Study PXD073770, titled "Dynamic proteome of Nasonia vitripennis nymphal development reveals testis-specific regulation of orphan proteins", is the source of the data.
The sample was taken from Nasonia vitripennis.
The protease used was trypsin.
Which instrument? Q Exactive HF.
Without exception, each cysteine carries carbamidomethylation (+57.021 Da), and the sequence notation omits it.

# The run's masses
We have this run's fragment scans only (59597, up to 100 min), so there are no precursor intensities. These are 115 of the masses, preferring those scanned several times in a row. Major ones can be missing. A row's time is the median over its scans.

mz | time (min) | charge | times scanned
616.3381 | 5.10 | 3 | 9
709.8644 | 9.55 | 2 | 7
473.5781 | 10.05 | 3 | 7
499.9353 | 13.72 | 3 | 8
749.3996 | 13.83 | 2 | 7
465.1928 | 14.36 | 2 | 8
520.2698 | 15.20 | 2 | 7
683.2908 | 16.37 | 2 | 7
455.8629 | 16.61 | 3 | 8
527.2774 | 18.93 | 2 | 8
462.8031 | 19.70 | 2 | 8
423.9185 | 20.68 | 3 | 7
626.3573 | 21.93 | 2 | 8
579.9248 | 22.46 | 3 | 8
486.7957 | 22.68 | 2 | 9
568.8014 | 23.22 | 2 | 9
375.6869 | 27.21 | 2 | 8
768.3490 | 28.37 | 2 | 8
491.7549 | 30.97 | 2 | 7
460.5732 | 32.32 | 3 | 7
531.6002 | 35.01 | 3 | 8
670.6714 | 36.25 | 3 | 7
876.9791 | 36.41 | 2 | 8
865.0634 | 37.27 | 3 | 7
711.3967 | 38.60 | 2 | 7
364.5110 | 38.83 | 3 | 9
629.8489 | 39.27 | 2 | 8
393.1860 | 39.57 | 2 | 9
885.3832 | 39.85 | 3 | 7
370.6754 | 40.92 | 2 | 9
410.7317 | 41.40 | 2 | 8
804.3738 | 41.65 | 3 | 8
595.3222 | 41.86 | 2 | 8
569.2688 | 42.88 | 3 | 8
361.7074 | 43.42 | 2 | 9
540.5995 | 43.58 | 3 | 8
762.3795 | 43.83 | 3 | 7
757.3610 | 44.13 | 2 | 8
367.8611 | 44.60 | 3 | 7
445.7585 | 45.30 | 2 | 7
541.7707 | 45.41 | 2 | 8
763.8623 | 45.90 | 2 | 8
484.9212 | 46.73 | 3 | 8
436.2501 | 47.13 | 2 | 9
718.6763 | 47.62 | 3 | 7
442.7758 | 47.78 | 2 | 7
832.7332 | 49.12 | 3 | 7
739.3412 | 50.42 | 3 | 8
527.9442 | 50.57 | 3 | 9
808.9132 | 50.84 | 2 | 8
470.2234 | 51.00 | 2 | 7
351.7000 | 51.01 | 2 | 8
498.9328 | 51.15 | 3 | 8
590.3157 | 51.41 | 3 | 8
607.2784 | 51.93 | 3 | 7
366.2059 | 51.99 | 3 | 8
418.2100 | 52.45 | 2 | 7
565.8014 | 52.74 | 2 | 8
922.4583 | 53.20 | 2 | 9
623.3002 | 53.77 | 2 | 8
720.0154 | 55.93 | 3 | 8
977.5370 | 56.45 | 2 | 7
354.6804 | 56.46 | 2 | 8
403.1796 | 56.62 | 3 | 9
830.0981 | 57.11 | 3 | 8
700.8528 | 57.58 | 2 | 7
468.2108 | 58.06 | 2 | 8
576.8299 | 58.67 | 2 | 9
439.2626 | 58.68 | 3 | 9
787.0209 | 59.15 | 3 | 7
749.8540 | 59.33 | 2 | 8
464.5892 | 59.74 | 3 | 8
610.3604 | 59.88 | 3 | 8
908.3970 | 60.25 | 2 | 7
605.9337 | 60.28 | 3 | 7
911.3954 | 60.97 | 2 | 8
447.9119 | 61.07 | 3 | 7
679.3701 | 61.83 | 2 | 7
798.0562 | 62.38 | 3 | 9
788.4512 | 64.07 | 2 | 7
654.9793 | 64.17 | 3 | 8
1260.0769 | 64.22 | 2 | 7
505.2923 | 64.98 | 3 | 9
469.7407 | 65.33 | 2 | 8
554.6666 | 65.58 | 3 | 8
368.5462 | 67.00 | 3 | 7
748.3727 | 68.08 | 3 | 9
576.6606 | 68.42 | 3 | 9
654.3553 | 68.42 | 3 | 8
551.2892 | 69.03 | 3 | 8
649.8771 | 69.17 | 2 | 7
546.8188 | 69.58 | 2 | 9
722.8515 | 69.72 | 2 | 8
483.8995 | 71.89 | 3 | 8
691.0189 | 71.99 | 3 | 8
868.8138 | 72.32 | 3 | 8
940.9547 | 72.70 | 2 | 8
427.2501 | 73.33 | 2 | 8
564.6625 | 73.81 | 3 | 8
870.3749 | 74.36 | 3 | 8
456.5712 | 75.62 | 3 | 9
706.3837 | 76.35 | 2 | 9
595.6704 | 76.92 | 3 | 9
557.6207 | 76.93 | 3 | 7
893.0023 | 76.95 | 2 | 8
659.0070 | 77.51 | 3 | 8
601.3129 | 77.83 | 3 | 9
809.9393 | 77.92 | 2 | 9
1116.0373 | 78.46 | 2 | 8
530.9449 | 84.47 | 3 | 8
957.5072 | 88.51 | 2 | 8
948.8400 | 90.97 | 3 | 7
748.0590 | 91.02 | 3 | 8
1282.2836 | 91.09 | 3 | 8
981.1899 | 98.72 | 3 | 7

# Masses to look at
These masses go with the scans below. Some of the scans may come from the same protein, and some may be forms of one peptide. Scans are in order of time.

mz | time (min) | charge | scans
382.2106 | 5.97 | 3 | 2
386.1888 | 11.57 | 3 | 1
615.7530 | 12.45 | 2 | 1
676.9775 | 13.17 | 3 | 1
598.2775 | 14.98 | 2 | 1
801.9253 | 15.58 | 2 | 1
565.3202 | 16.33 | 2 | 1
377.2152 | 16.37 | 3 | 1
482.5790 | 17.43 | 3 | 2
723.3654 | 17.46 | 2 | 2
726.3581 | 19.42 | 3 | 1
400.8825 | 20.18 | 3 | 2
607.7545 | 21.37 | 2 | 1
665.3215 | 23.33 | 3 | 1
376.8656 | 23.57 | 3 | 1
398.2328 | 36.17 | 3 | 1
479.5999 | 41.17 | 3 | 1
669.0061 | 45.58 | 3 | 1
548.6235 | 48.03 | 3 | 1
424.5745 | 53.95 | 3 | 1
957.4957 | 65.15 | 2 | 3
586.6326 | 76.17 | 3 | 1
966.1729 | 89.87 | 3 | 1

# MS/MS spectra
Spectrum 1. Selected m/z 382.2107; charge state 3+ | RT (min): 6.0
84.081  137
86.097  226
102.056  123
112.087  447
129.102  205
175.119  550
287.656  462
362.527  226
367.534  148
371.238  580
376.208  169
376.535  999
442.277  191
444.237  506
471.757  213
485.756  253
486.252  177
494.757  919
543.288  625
Shortlist:
1) RTLAERNER | confident, 99%
Protein: Moesin/ezrin/radixin homolog 1 (A0A7M7QEG5)
Assignments:
175.119 → y1
287.656 → y4^2
444.237 → y7^2
494.757 → y8^2
371.238 → b3
442.277 → b4
485.756 → b8^2
486.252 → y8-17^2
376.208 → precursor-18^3
376.535 → precursor-17^3
86.097 → imm. L/I
102.056 → imm. E
112.087 → imm. R-17

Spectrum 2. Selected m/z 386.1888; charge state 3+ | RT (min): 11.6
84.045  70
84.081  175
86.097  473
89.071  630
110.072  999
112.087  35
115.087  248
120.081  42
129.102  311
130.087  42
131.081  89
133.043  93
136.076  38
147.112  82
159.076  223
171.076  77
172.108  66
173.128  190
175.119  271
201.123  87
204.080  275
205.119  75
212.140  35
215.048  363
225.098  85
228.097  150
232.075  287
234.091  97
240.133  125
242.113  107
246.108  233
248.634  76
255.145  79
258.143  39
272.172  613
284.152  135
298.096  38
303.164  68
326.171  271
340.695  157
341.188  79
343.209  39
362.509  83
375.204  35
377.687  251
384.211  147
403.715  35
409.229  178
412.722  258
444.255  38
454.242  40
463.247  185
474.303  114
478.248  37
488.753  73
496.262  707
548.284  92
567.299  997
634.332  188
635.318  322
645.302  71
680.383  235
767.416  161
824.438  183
Shortlist:
1) ACTGSLASHPR | confident, 99%
Protein: ATP-binding cassette sub-family F member 2 (100122186, A0A7M7IVS1)
Assignments:
175.119 → y1
272.172 → y2
409.229 → y3
205.119 → y3^2
496.262 → y4
248.634 → y4^2
567.299 → y5
284.152 → y5^2
680.383 → y6
340.695 → y6^2
767.416 → y7
384.211 → y7^2
824.438 → y8
412.722 → y8^2
463.247 → y9^2
362.509 → y10^3
232.075 → b2
255.145 → y2-17
478.248 → y4-18
375.204 → y7-18^2
403.715 → y8-18^2
454.242 → y9-18^2
204.080 → a2
131.081 → TG-28 internal
159.076 → TG internal
173.128 → SL-28 internal
201.123 → SL internal
225.098 → SH internal
228.097 → TGS-18 internal
240.133 → GSL-18 internal
246.108 → TGS internal
258.143 → GSL internal
86.097 → imm. L/I
110.072 → imm. H
112.087 → imm. R-17
133.043 → imm. C(cam)

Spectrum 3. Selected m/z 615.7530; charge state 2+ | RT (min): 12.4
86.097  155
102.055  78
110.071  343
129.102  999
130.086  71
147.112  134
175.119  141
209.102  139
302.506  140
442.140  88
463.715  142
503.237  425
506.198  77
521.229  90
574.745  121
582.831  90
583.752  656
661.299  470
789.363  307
Shortlist:
1) [+42.0106]-M[+15.9949]DHQGTPCAR | confident, 99%
Protein: PDZ domain-containing protein (100123724, A0A7M7G8R3)
Assignments:
175.119 → y1
503.237 → y4
661.299 → y6
789.363 → y7
463.715 → y8^2
521.229 → y9^2
442.140 → b3
506.198 → b4-64
583.752 → precursor-64^2
110.071 → imm. H

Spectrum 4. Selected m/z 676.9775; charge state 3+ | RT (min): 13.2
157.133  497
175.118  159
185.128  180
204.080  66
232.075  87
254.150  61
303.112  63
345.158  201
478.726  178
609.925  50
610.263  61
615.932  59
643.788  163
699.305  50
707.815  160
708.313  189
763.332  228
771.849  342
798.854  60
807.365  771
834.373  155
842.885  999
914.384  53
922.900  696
Shortlist:
1) ALCAAQQNTDERETHER | confident, 99%
Protein: HMG box domain-containing protein (A0A7M7Q661)
Assignments:
175.118 → y1
478.726 → y7^2
643.788 → y10^2
707.815 → y11^2
771.849 → y12^2
807.365 → y13^2
842.885 → y14^2
922.900 → y15^2
185.128 → b2
345.158 → b3
699.305 → y11-17^2
763.332 → y12-17^2
798.854 → y13-17^2
834.373 → y14-17^2
914.384 → y15-17^2
157.133 → a2
204.080 → CA-28 internal
232.075 → CA internal
303.112 → CAA internal
708.313 → y11^2 iso1

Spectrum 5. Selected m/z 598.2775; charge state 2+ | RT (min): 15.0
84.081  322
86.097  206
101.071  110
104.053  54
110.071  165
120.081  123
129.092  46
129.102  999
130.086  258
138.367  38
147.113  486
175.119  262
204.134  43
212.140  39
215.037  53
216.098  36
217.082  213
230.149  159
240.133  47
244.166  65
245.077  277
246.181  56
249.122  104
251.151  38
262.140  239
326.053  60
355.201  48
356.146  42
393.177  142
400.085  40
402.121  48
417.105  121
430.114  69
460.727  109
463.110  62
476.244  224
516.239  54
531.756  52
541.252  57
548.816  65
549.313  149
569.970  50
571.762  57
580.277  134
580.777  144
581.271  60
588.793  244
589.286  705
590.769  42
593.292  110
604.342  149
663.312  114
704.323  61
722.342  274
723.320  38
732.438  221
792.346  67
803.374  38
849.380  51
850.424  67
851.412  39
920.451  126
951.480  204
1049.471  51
Shortlist:
1) DETKETVMDK | confident, 99%
Protein: Moesin/ezrin/radixin homolog 1 (A0A7M7QEG5)
Assignments:
147.113 → y1
262.140 → y2
393.177 → y3
593.292 → y5
722.342 → y6
850.424 → y7
951.480 → y8
476.244 → y8^2
245.077 → b2
704.323 → b6
803.374 → b7
129.102 → y1-18
130.086 → y1-17
531.756 → y9-18^2
217.082 → a2
84.081 → imm. K-17
104.053 → imm. M

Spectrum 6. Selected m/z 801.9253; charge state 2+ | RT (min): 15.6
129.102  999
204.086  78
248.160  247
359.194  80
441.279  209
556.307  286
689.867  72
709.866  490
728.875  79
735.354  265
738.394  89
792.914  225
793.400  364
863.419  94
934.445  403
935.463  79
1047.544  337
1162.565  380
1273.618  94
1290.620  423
Shortlist:
1) ALKQDLAQSRDETK | confident, 99%
Protein: Moesin/ezrin/radixin homolog 1 (A0A7M7QEG5)
Assignments:
248.160 → y2
735.354 → y6
863.419 → y7
934.445 → y8
1047.544 → y9
1162.565 → y10
1290.620 → y11
709.866 → y12^2
441.279 → b4
556.307 → b5
728.875 → b13^2
129.102 → y1-18
359.194 → y3-18
1273.618 → y11-17
792.914 → precursor-18^2
793.400 → precursor-17^2

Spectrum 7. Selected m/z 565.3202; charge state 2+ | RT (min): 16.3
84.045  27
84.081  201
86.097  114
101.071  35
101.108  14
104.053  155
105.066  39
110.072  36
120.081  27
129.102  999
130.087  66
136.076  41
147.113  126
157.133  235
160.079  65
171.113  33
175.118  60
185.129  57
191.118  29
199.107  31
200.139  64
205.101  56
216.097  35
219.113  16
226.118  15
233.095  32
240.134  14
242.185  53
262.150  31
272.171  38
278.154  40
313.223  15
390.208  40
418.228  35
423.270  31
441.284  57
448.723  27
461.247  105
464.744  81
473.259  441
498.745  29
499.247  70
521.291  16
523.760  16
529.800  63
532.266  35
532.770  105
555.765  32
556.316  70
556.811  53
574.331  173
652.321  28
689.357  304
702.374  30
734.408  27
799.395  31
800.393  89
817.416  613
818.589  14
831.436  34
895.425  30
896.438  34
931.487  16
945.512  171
Against scan 6, the neutral mass is about 473.21 Da lighter. The peaks in common include scan 6's b4. Shifted by that mass: scan 6's y6 to 262.150 (y2 here), y7 to 390.208 (y3 here), y8 to 461.247 (y4 here), y9 to 574.331 (y5 here), y10 to 689.357 (y6 here).
Shortlist:
1) ALKQDLAQSR | confident, 99%
Protein: Moesin/ezrin/radixin homolog 1 (A0A7M7QEG5)
Assignments:
175.118 → y1
262.150 → y2
390.208 → y3
461.247 → y4
574.331 → y5
689.357 → y6
817.416 → y7
945.512 → y8
473.259 → y8^2
529.800 → y9^2
185.129 → b2
313.223 → b3
441.284 → b4
800.393 → y7-17
464.744 → y8-17^2
521.291 → y9-17^2
423.270 → b4-18
157.133 → a2
556.811 → precursor-17^2
216.097 → QS internal
242.185 → LK internal
84.045 → imm. Q-17
84.081 → imm. K-17
86.097 → imm. L/I
101.071 → imm. Q
101.108 → imm. K

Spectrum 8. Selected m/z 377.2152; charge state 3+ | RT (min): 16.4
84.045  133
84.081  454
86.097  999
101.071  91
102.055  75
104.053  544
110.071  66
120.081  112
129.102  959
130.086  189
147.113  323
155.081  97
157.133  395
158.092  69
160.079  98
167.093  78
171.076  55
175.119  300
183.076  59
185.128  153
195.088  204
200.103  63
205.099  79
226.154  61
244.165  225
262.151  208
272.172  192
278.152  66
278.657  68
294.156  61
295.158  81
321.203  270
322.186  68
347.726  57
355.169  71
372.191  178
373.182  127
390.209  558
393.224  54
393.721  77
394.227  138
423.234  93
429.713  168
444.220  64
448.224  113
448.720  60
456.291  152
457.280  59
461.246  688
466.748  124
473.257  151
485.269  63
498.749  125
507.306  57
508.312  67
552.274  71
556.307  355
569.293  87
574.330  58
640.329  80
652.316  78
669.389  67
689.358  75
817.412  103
Same neutral mass as scan 7, at another charge and at about the same time. The peaks in common include scan 7's y1, y2, y3, y4, y5, y6, y7 and y8^2.
Shortlist:
1) ALKQDLAQSR | confident, 99%
Protein: Moesin/ezrin/radixin homolog 1 (A0A7M7QEG5)
Assignments:
175.119 → y1
262.151 → y2
390.209 → y3
461.246 → y4
574.330 → y5
689.358 → y6
817.412 → y7
473.257 → y8^2
185.128 → b2
556.307 → b5
278.657 → b5^2
669.389 → b6
158.092 → y1-17
373.182 → y3-17
444.220 → y4-17
157.133 → a2
485.269 → LKQD internal
84.045 → imm. Q-17
84.081 → imm. K-17
86.097 → imm. L/I
101.071 → imm. Q

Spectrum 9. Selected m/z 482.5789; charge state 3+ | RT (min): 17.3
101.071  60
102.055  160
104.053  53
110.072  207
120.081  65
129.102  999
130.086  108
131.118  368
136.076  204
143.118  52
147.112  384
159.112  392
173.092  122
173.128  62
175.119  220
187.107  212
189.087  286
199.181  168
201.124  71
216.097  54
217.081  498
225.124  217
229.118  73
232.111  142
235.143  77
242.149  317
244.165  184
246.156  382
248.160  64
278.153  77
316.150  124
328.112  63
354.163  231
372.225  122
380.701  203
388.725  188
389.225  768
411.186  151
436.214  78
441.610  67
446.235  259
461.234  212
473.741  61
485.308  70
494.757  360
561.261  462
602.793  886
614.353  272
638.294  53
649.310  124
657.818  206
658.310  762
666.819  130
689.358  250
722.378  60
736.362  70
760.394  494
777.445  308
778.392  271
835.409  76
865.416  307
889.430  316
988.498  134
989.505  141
Shortlist:
1) IQSEVEAKDAEAR | confident, 99%
Protein: Moesin/ezrin/radixin homolog 1 (A0A7M7QEG5)
Assignments:
175.119 → y1
246.156 → y2
446.235 → y4
561.261 → y5
689.358 → y6
760.394 → y7
380.701 → y7^2
889.430 → y8
988.498 → y9
494.757 → y9^2
602.793 → y11^2
666.819 → y12^2
242.149 → b2
436.214 → y8-18^2
657.818 → y12-18^2
658.310 → y12-17^2
225.124 → b2-17
316.150 → SEV internal
101.071 → imm. Q
102.055 → imm. E
989.505 → y9 iso1

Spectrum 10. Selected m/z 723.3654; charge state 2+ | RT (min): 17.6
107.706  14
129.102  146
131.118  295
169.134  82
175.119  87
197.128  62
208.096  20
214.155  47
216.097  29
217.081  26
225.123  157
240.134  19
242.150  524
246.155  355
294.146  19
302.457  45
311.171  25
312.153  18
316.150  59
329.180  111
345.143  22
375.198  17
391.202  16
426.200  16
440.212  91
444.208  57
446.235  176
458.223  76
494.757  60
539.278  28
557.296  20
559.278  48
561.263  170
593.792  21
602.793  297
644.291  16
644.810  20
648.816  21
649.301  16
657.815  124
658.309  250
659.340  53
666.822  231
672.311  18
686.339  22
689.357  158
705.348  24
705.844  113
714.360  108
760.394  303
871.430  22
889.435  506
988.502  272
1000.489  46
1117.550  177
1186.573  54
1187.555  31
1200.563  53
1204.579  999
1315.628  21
Same neutral mass as scan 9, at another charge and at about the same time. Shared peaks include that scan's y5, y6, y7, y8, y9, y9^2, y11^2 and y12^2.
Shortlist:
1) IQSEVEAKDAEAR | confident, 99%
Protein: Moesin/ezrin/radixin homolog 1 (A0A7M7QEG5)
Assignments:
175.119 → y1
246.155 → y2
375.198 → y3
446.235 → y4
561.263 → y5
689.357 → y6
760.394 → y7
889.435 → y8
988.502 → y9
494.757 → y9^2
1117.550 → y10
559.278 → y10^2
1204.579 → y11
602.793 → y11^2
666.822 → y12^2
242.150 → b2
329.180 → b3
458.223 → b4
557.296 → b5
686.339 → b6
1000.489 → b9
1200.563 → b11
871.430 → y8-18
1186.573 → y11-18
1187.555 → y11-17
593.792 → y11-18^2
657.815 → y12-18^2
658.309 → y12-17^2
225.123 → b2-17
311.171 → b3-18
312.153 → b3-17
440.212 → b4-18
539.278 → b5-18
214.155 → a2
714.360 → precursor-18^2
216.097 → QS internal
217.081 → SE internal
316.150 → SEV internal
345.143 → QSE internal
444.208 → QSEV internal

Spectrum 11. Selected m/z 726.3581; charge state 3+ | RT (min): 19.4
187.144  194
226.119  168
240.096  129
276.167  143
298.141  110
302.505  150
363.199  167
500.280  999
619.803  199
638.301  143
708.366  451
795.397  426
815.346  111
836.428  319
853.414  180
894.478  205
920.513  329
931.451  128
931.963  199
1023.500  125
Shortlist:
1) LSDPPQSQSQQQQPQPQQK | tentative, 60%
Protein: Cyclin-dependent kinase 2-associated protein 1 (100679105, A0A7M7H192), if the peptide is right
Assignments:
500.280 → y4
363.199 → y6^2
931.451 → y16^2
853.414 → b8
708.366 → y6-17
836.428 → y7-17
1023.500 → y18-18^2
298.141 → b3-18
226.119 → PQ internal

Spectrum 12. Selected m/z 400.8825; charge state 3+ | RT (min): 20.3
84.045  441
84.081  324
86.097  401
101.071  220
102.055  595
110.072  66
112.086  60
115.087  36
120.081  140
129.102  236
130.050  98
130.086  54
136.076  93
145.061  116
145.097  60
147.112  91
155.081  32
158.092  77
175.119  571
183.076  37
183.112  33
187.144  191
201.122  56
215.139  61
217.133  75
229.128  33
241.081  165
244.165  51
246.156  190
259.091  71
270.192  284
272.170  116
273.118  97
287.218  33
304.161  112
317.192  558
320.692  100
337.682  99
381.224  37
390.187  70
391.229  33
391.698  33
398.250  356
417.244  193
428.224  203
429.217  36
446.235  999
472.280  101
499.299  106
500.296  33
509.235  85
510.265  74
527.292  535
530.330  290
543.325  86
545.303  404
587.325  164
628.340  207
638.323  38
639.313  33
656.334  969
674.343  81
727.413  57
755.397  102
Shortlist:
1) RLQEEVEAAR | confident, 99%
Protein: Moesin/ezrin/radixin homolog 1 (A0A7M7QEG5)
Assignments:
175.119 → y1
246.156 → y2
317.192 → y3
446.235 → y4
545.303 → y5
674.343 → y6
270.192 → b2
398.250 → b3
527.292 → b4
656.334 → b5
755.397 → b6
158.092 → y1-17
229.128 → y2-17
428.224 → y4-18
381.224 → b3-17
510.265 → b4-17
638.323 → b5-18
639.313 → b5-17
499.299 → a4
628.340 → a5
727.413 → a6
241.081 → EE-18 internal
259.091 → EE internal
84.045 → imm. E-18
86.097 → imm. L/I
101.071 → imm. Q
102.055 → imm. E
112.086 → imm. R-17

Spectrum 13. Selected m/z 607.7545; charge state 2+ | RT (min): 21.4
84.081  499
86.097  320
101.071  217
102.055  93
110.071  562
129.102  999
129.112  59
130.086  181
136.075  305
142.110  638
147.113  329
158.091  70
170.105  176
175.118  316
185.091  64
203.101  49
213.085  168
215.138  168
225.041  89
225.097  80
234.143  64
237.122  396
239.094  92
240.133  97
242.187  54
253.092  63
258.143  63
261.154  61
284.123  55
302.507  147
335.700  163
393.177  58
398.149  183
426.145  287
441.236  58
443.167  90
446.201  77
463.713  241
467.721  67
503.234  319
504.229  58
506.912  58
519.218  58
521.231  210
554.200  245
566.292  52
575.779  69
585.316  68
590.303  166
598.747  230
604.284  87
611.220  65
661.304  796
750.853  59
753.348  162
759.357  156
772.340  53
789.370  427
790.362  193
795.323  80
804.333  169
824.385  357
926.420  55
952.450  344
Compared with scan 3, this peptide measures about 16.00 Da lighter. Shared peaks include that scan's y1, y4, y6, y7, y8^2 and y9^2. Moved by the same mass: scan 3's b3 to 426.145.
Shortlist:
1) [+42.0106]-MDHQGTPCAR | confident, 99%
Protein: PDZ domain-containing protein (100123724, A0A7M7G8R3)
Assignments:
175.118 → y1
503.234 → y4
604.284 → y5
661.304 → y6
789.370 → y7
926.420 → y8
463.713 → y8^2
521.231 → y9^2
426.145 → b3
554.200 → b4
611.220 → b5
158.091 → y1-17
772.340 → y7-17
398.149 → a3
598.747 → precursor-18^2
101.071 → imm. Q
110.071 → imm. H
129.112 → imm. R

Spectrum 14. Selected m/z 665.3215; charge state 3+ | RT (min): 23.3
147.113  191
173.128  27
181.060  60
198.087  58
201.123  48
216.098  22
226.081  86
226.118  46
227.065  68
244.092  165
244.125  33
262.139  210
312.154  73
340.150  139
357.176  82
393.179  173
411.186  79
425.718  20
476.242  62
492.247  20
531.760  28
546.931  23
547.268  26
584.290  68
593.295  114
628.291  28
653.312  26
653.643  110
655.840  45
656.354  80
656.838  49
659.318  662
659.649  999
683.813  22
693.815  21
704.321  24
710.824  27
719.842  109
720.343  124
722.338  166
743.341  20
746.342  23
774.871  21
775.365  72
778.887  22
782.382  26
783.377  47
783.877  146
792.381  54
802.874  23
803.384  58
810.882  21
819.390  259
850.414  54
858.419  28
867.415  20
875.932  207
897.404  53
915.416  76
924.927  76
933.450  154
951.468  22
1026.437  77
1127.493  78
Against scan 5, the neutral mass is about 798.40 Da heavier. Recurring here: that scan's y1, y2, y3, y5, y6, y8 and y8^2.
Shortlist:
1) QDLAQSRDETKETVMDK | confident, 99%
Protein: Moesin/ezrin/radixin homolog 1 (A0A7M7QEG5)
Assignments:
147.113 → y1
262.139 → y2
393.179 → y3
492.247 → y4
593.295 → y5
722.338 → y6
425.718 → y7^2
951.468 → y8
476.242 → y8^2
719.842 → y12^2
783.877 → y13^2
819.390 → y14^2
875.932 → y15^2
584.290 → y15^3
933.450 → y16^2
244.092 → b2
357.176 → b3
704.321 → y6-18
531.760 → y9-18^2
774.871 → y13-18^2
775.365 → y13-17^2
810.882 → y14-17^2
867.415 → y15-17^2
924.927 → y16-17^2
226.081 → b2-18
227.065 → b2-17
340.150 → b3-17
411.186 → b4-17
782.382 → b7-17
897.404 → b8-17
1026.437 → b9-17
1127.493 → b10-17
628.291 → b11-17^2
743.341 → b13-17^2
792.381 → b14-18^2
915.416 → b16-18^2
216.098 → a2
659.318 → precursor-18^3
659.649 → precursor-17^3
173.128 → TV-28 internal
201.123 → TV internal
720.343 → y12^2 iso1

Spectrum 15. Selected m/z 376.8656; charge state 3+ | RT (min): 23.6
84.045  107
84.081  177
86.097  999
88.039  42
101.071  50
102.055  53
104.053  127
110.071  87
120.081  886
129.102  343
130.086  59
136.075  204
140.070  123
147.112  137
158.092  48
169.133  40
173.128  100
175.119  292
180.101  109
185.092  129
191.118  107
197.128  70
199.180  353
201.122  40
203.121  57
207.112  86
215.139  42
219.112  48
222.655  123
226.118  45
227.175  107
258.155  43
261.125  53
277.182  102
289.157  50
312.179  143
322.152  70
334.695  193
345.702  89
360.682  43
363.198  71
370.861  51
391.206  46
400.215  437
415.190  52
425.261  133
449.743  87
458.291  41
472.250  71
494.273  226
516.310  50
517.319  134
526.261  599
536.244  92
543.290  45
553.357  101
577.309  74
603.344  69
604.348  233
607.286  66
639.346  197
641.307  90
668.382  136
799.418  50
Shortlist:
1) ETVMDKIHR | confident, 99%
Protein: Moesin/ezrin/radixin homolog 1 (A0A7M7QEG5)
Assignments:
175.119 → y1
312.179 → y2
425.261 → y3
553.357 → y4
277.182 → y4^2
668.382 → y5
334.695 → y5^2
799.418 → y6
400.215 → y6^2
158.092 → y1-17
391.206 → y6-18^2
102.055 → a1
370.861 → precursor-18^3
494.273 → DKIH internal
84.045 → imm. E-18
84.081 → imm. K-17
86.097 → imm. L/I
88.039 → imm. D
104.053 → imm. M
110.071 → imm. H

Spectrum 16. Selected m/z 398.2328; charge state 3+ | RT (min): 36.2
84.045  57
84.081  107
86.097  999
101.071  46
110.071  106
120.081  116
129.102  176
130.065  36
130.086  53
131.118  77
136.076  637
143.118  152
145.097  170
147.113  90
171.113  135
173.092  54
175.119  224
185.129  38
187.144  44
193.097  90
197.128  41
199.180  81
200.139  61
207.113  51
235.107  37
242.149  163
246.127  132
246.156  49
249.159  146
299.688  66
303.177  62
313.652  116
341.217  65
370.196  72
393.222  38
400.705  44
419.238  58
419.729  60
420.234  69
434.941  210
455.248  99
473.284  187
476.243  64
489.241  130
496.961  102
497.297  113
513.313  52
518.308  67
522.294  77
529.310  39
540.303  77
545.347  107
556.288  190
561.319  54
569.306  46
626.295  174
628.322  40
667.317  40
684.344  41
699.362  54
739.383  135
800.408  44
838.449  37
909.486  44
Shortlist:
1) LGIAVIHGEQR | confident, 99%
Protein: Ribose-phosphate pyrophosphokinase N-terminal domain-containing protein (100124160, A0A7M7M2T9)
Assignments:
175.119 → y1
303.177 → y2
489.241 → y4
626.295 → y5
313.652 → y5^2
739.383 → y6
370.196 → y6^2
838.449 → y7
419.729 → y7^2
909.486 → y8
455.248 → y8^2
540.303 → y10^2
171.113 → b2
143.118 → a2
242.149 → GIA internal
341.217 → GIAV internal
84.045 → imm. E-18
86.097 → imm. L/I
101.071 → imm. Q
110.071 → imm. H

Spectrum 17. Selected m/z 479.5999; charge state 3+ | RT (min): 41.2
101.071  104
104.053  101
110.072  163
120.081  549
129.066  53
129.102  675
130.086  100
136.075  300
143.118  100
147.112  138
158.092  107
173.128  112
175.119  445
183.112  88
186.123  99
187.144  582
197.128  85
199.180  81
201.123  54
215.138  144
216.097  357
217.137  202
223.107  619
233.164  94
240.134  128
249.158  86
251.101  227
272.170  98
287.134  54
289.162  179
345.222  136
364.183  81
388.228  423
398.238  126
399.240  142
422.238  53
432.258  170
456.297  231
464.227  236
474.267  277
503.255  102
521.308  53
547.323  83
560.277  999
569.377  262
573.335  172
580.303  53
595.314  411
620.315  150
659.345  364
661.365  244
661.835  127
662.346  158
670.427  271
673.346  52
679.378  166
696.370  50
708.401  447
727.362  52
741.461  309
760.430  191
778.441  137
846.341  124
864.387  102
Shortlist:
1) EKPPINVVGDVGGR | confident, 99%
Protein: Ribose-phosphate pyrophosphokinase N-terminal domain-containing protein (100124160, A0A7M7M2T9)
Assignments:
175.119 → y1
289.162 → y3
388.228 → y4
503.255 → y5
560.277 → y6
659.345 → y7
679.378 → b6
778.441 → b7
158.092 → y1-17
240.134 → b2-18
547.323 → b5-18
661.365 → b6-18
662.346 → b6-17
760.430 → b7-18
422.238 → PPIN internal
521.308 → PPINV internal

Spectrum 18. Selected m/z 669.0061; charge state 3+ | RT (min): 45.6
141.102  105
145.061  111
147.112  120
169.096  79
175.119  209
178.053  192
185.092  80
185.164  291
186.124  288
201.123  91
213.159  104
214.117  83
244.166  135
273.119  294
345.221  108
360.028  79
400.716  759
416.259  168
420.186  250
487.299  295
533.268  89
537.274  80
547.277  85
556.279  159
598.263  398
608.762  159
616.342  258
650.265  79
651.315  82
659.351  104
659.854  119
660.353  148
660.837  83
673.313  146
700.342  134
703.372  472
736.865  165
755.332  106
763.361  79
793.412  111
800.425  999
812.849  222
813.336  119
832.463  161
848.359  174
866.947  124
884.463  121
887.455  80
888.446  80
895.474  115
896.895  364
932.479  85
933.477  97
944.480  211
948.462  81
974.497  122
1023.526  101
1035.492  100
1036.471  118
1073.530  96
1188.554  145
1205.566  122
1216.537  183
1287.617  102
Shortlist:
1) SGQFIGKVDEGSPSEAAGLR | confident, 99%
Protein: PDZ domain-containing protein (100123724, A0A7M7G8R3)
Assignments:
175.119 → y1
345.221 → y3
416.259 → y4
487.299 → y5
616.342 → y6
703.372 → y7
800.425 → y8
400.716 → y8^2
887.455 → y9
944.480 → y10
1073.530 → y11
1188.554 → y12
1287.617 → y13
736.865 → y15^2
793.412 → y16^2
866.947 → y17^2
145.061 → b2
273.119 → b3
420.186 → b4
533.268 → b5
932.479 → b9
1205.566 → b12
185.092 → SP internal
186.124 → GK internal
933.477 → b9 iso1

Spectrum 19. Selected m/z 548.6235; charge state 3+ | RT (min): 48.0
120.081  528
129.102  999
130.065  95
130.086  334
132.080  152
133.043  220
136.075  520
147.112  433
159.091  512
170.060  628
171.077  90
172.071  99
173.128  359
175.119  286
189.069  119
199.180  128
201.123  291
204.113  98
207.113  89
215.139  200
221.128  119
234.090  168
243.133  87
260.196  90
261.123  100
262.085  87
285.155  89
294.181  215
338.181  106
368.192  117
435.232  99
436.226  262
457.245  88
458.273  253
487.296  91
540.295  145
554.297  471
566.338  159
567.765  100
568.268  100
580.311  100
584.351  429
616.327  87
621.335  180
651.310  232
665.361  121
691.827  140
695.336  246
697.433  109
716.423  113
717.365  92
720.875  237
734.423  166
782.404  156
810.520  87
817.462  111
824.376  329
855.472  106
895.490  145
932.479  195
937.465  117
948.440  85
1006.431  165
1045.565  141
Shortlist:
1) WQGNILDYKEHLK | confident, 99%
Protein: ATP-binding cassette sub-family F member 2 (100122186, A0A7M7IVS1)
Assignments:
147.112 → y1
260.196 → y2
817.462 → y6
932.479 → y7
1045.565 → y8
665.361 → y11^2
129.102 → y1-18
130.086 → y1-17
720.875 → y12-17^2
285.155 → GNI internal
136.075 → imm. Y
159.091 → imm. W

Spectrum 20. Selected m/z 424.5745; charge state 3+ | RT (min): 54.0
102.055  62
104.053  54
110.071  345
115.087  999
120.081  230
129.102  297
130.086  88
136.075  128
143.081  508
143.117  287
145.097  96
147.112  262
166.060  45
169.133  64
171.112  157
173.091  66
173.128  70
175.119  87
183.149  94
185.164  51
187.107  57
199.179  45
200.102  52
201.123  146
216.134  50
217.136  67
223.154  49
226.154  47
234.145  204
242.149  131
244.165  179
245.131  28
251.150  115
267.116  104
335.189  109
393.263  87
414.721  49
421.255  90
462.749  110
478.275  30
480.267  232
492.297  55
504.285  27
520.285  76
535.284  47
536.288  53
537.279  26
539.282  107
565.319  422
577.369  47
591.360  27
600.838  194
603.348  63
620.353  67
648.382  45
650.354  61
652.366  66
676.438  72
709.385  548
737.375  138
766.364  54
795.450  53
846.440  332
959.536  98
Shortlist:
1) AAGILHGLGFTSK | confident, 99%
Protein: ATP-binding cassette sub-family F member 2 (100122186, A0A7M7IVS1)
Assignments:
147.112 → y1
234.145 → y2
335.189 → y3
539.282 → y5
652.366 → y6
709.385 → y7
846.440 → y8
959.536 → y9
480.267 → y9^2
565.319 → y11^2
600.838 → y12^2
143.081 → b2
200.102 → b3
620.353 → b7
129.102 → y1-18
130.086 → y1-17
216.134 → y2-18
414.721 → y8-18^2
115.087 → a2
143.117 → GI-28 internal
171.112 → GI internal
223.154 → LH-28 internal
242.149 → AGI internal
251.150 → LH internal
421.255 → GILH internal
110.071 → imm. H
120.081 → imm. F

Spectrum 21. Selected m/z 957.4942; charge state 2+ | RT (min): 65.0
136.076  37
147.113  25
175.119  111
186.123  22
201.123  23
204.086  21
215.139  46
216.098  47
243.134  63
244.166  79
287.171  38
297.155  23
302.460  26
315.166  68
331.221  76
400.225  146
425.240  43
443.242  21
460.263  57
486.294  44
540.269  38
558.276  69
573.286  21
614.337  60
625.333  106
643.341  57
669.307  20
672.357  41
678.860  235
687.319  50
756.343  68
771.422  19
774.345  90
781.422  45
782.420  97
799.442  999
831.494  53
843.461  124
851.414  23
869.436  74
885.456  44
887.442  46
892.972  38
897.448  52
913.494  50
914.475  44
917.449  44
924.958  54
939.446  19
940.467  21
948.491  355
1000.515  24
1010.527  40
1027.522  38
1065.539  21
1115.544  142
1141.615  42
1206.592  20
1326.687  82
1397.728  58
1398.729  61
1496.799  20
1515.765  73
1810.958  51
Shortlist:
1) ELVTDESIIDPIEERR | confident, 99%
Protein: Moesin/ezrin/radixin homolog 1 (A0A7M7QEG5)
Assignments:
175.119 → y1
331.221 → y2
460.263 → y3
799.442 → y6
914.475 → y7
614.337 → y10^2
678.860 → y11^2
892.972 → y15^2
243.134 → b2
558.276 → b5
687.319 → b6
774.345 → b7
887.442 → b8
1000.515 → b9
1115.544 → b10
782.420 → y6-17
897.448 → y7-17
1010.527 → y8-17
425.240 → b4-18
540.269 → b5-18
669.307 → b6-18
756.343 → b7-18
215.139 → a2
948.491 → precursor-18^2
201.123 → VT internal
625.333 → PIEER internal

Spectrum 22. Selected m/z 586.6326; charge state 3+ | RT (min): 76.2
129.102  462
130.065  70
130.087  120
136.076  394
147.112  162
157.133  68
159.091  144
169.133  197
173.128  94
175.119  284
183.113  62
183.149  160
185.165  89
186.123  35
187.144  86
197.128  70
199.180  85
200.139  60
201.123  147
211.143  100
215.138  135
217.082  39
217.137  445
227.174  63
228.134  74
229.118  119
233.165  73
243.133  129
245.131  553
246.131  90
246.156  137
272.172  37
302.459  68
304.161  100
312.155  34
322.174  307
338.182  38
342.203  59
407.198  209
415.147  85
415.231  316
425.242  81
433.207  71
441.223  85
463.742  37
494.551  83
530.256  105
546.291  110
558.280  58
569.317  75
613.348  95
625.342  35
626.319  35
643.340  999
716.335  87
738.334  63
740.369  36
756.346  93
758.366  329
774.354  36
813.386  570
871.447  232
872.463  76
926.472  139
Against scan 21, the neutral mass is about 156.10 Da lighter. Recurring here: scan 21's b2, b5, b7 and y1. Moved by the same mass: that scan's y3 to 304.161 (y2 here), y6 to 643.340 (y5 here), y7 to 758.366 (y6 here).
Shortlist:
1) ELVTDESIIDPIEER | confident, 99%
Protein: Moesin/ezrin/radixin homolog 1 (A0A7M7QEG5)
Assignments:
175.119 → y1
304.161 → y2
433.207 → y3
546.291 → y4
643.340 → y5
322.174 → y5^2
758.366 → y6
871.447 → y7
243.133 → b2
342.203 → b3
558.280 → b5
774.354 → b7
625.342 → y5-18
626.319 → y5-17
740.369 → y6-18
425.242 → b4-18
756.346 → b7-18
215.138 → a2
Likely also present: IMLPWDPNGK (2+), giving y1 147.112, b2 245.131, y4 415.231, y5 530.256, y6 716.335, y7 813.386, y8 926.472

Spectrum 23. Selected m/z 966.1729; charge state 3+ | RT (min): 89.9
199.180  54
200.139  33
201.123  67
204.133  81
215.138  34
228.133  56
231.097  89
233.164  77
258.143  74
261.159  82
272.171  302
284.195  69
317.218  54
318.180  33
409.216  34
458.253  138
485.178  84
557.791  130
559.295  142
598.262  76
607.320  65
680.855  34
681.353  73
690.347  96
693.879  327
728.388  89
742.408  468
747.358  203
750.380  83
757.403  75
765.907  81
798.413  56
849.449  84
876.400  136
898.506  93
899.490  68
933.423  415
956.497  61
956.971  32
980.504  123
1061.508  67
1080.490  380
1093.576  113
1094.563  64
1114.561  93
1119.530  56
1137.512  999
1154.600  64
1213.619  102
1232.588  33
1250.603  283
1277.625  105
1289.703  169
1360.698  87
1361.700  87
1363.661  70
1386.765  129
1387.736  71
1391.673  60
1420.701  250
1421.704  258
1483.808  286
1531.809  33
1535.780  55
Shortlist:
1) ILNFYFPSCGTIPPPVIMVQNVSFR | fairly confident, 90%
Protein: ATP-binding cassette sub-family F member 2 (100122186, A0A7M7IVS1)
Assignments:
409.216 → y3
750.380 → y6
849.449 → y7
980.504 → y8
1093.576 → y9
1289.703 → y11
1386.765 → y12
693.879 → y12^2
1483.808 → y13
742.408 → y13^2
798.413 → b6
1114.561 → y20-18^2
199.180 → a2
Likely also present: TELKQQGITDVFIGLIGFGEGMTWPR (3+), giving b2 231.097, y2 272.171, y3 458.253, y4 559.295, b6 728.388, y6 747.358, y7 876.400, y8 933.423, y9 1080.490, y10 1137.512, b12 1360.698, y13 1420.701

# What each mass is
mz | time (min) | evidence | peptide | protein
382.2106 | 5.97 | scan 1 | RTLAERNER | Moesin/ezrin/radixin homolog 1 (A0A7M7QEG5)
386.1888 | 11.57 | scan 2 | ACTGSLASHPR | ATP-binding cassette sub-family F member 2 (A0A7M7IVS1)
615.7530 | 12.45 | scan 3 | [+42.0106]-M[+15.9949]DHQGTPCAR | PDZ domain-containing protein (A0A7M7G8R3)
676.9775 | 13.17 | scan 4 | ALCAAQQNTDERETHER | HMG box domain-containing protein (A0A7M7Q661)
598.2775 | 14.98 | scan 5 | DETKETVMDK | Moesin/ezrin/radixin homolog 1 (A0A7M7QEG5)
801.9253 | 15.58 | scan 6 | ALKQDLAQSRDETK | Moesin/ezrin/radixin homolog 1 (A0A7M7QEG5)
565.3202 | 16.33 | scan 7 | ALKQDLAQSR | Moesin/ezrin/radixin homolog 1 (A0A7M7QEG5)
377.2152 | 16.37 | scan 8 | ALKQDLAQSR | Moesin/ezrin/radixin homolog 1 (A0A7M7QEG5)
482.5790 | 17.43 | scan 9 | IQSEVEAKDAEAR | Moesin/ezrin/radixin homolog 1 (A0A7M7QEG5)
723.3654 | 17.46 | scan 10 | IQSEVEAKDAEAR | Moesin/ezrin/radixin homolog 1 (A0A7M7QEG5)
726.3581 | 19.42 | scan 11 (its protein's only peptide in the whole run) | LSDPPQSQSQQQQPQPQQK (uncertain) | Cyclin-dependent kinase 2-associated protein 1 (A0A7M7H192), if the peptide is right (rests on one peptide)
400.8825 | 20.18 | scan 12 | RLQEEVEAAR | Moesin/ezrin/radixin homolog 1 (A0A7M7QEG5)
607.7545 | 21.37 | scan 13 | [+42.0106]-MDHQGTPCAR | PDZ domain-containing protein (A0A7M7G8R3)
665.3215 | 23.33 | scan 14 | QDLAQSRDETKETVMDK | Moesin/ezrin/radixin homolog 1 (A0A7M7QEG5)
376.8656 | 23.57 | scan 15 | ETVMDKIHR | Moesin/ezrin/radixin homolog 1 (A0A7M7QEG5)
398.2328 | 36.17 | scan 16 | LGIAVIHGEQR | Ribose-phosphate pyrophosphokinase N-terminal domain-containing protein (A0A7M7M2T9)
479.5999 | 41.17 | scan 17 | EKPPINVVGDVGGR | Ribose-phosphate pyrophosphokinase N-terminal domain-containing protein (A0A7M7M2T9)
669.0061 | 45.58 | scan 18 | SGQFIGKVDEGSPSEAAGLR | PDZ domain-containing protein (A0A7M7G8R3)
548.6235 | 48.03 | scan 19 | WQGNILDYKEHLK | ATP-binding cassette sub-family F member 2 (A0A7M7IVS1)
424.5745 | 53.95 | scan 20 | AAGILHGLGFTSK | ATP-binding cassette sub-family F member 2 (A0A7M7IVS1)
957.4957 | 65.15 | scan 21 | ELVTDESIIDPIEERR | Moesin/ezrin/radixin homolog 1 (A0A7M7QEG5)
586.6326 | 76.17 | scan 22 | ELVTDESIIDPIEER | Moesin/ezrin/radixin homolog 1 (A0A7M7QEG5)
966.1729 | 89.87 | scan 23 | ILNFYFPSCGTIPPPVIMVQNVSFR | ATP-binding cassette sub-family F member 2 (A0A7M7IVS1)

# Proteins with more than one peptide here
- Scans 1, 5, 6, 7, 8, 9, 10, 12, 14, 15, 21 and 22: 10 peptides of Moesin/ezrin/radixin homolog 1 (A0A7M7QEG5). These scans cover residues 424-446, 489-512 and 519-541 of its 572 residues.
- Scans 2, 19, 20 and 23: 4 peptides of ATP-binding cassette sub-family F member 2 (100122186, A0A7M7IVS1). These scans cover residues 83-93, 221-233, 393-417 and 607-619 of its 637 residues.
- Scans 3, 13 and 18: 2 peptides of PDZ domain-containing protein (100123724, A0A7M7G8R3). These scans cover residues 1-10 and 34-53 of its 243 residues.
- Scans 16 and 17: 2 peptides of Ribose-phosphate pyrophosphokinase N-terminal domain-containing protein (100124160, A0A7M7M2T9). These scans cover residues 191-201 and 236-249 of its 355 residues.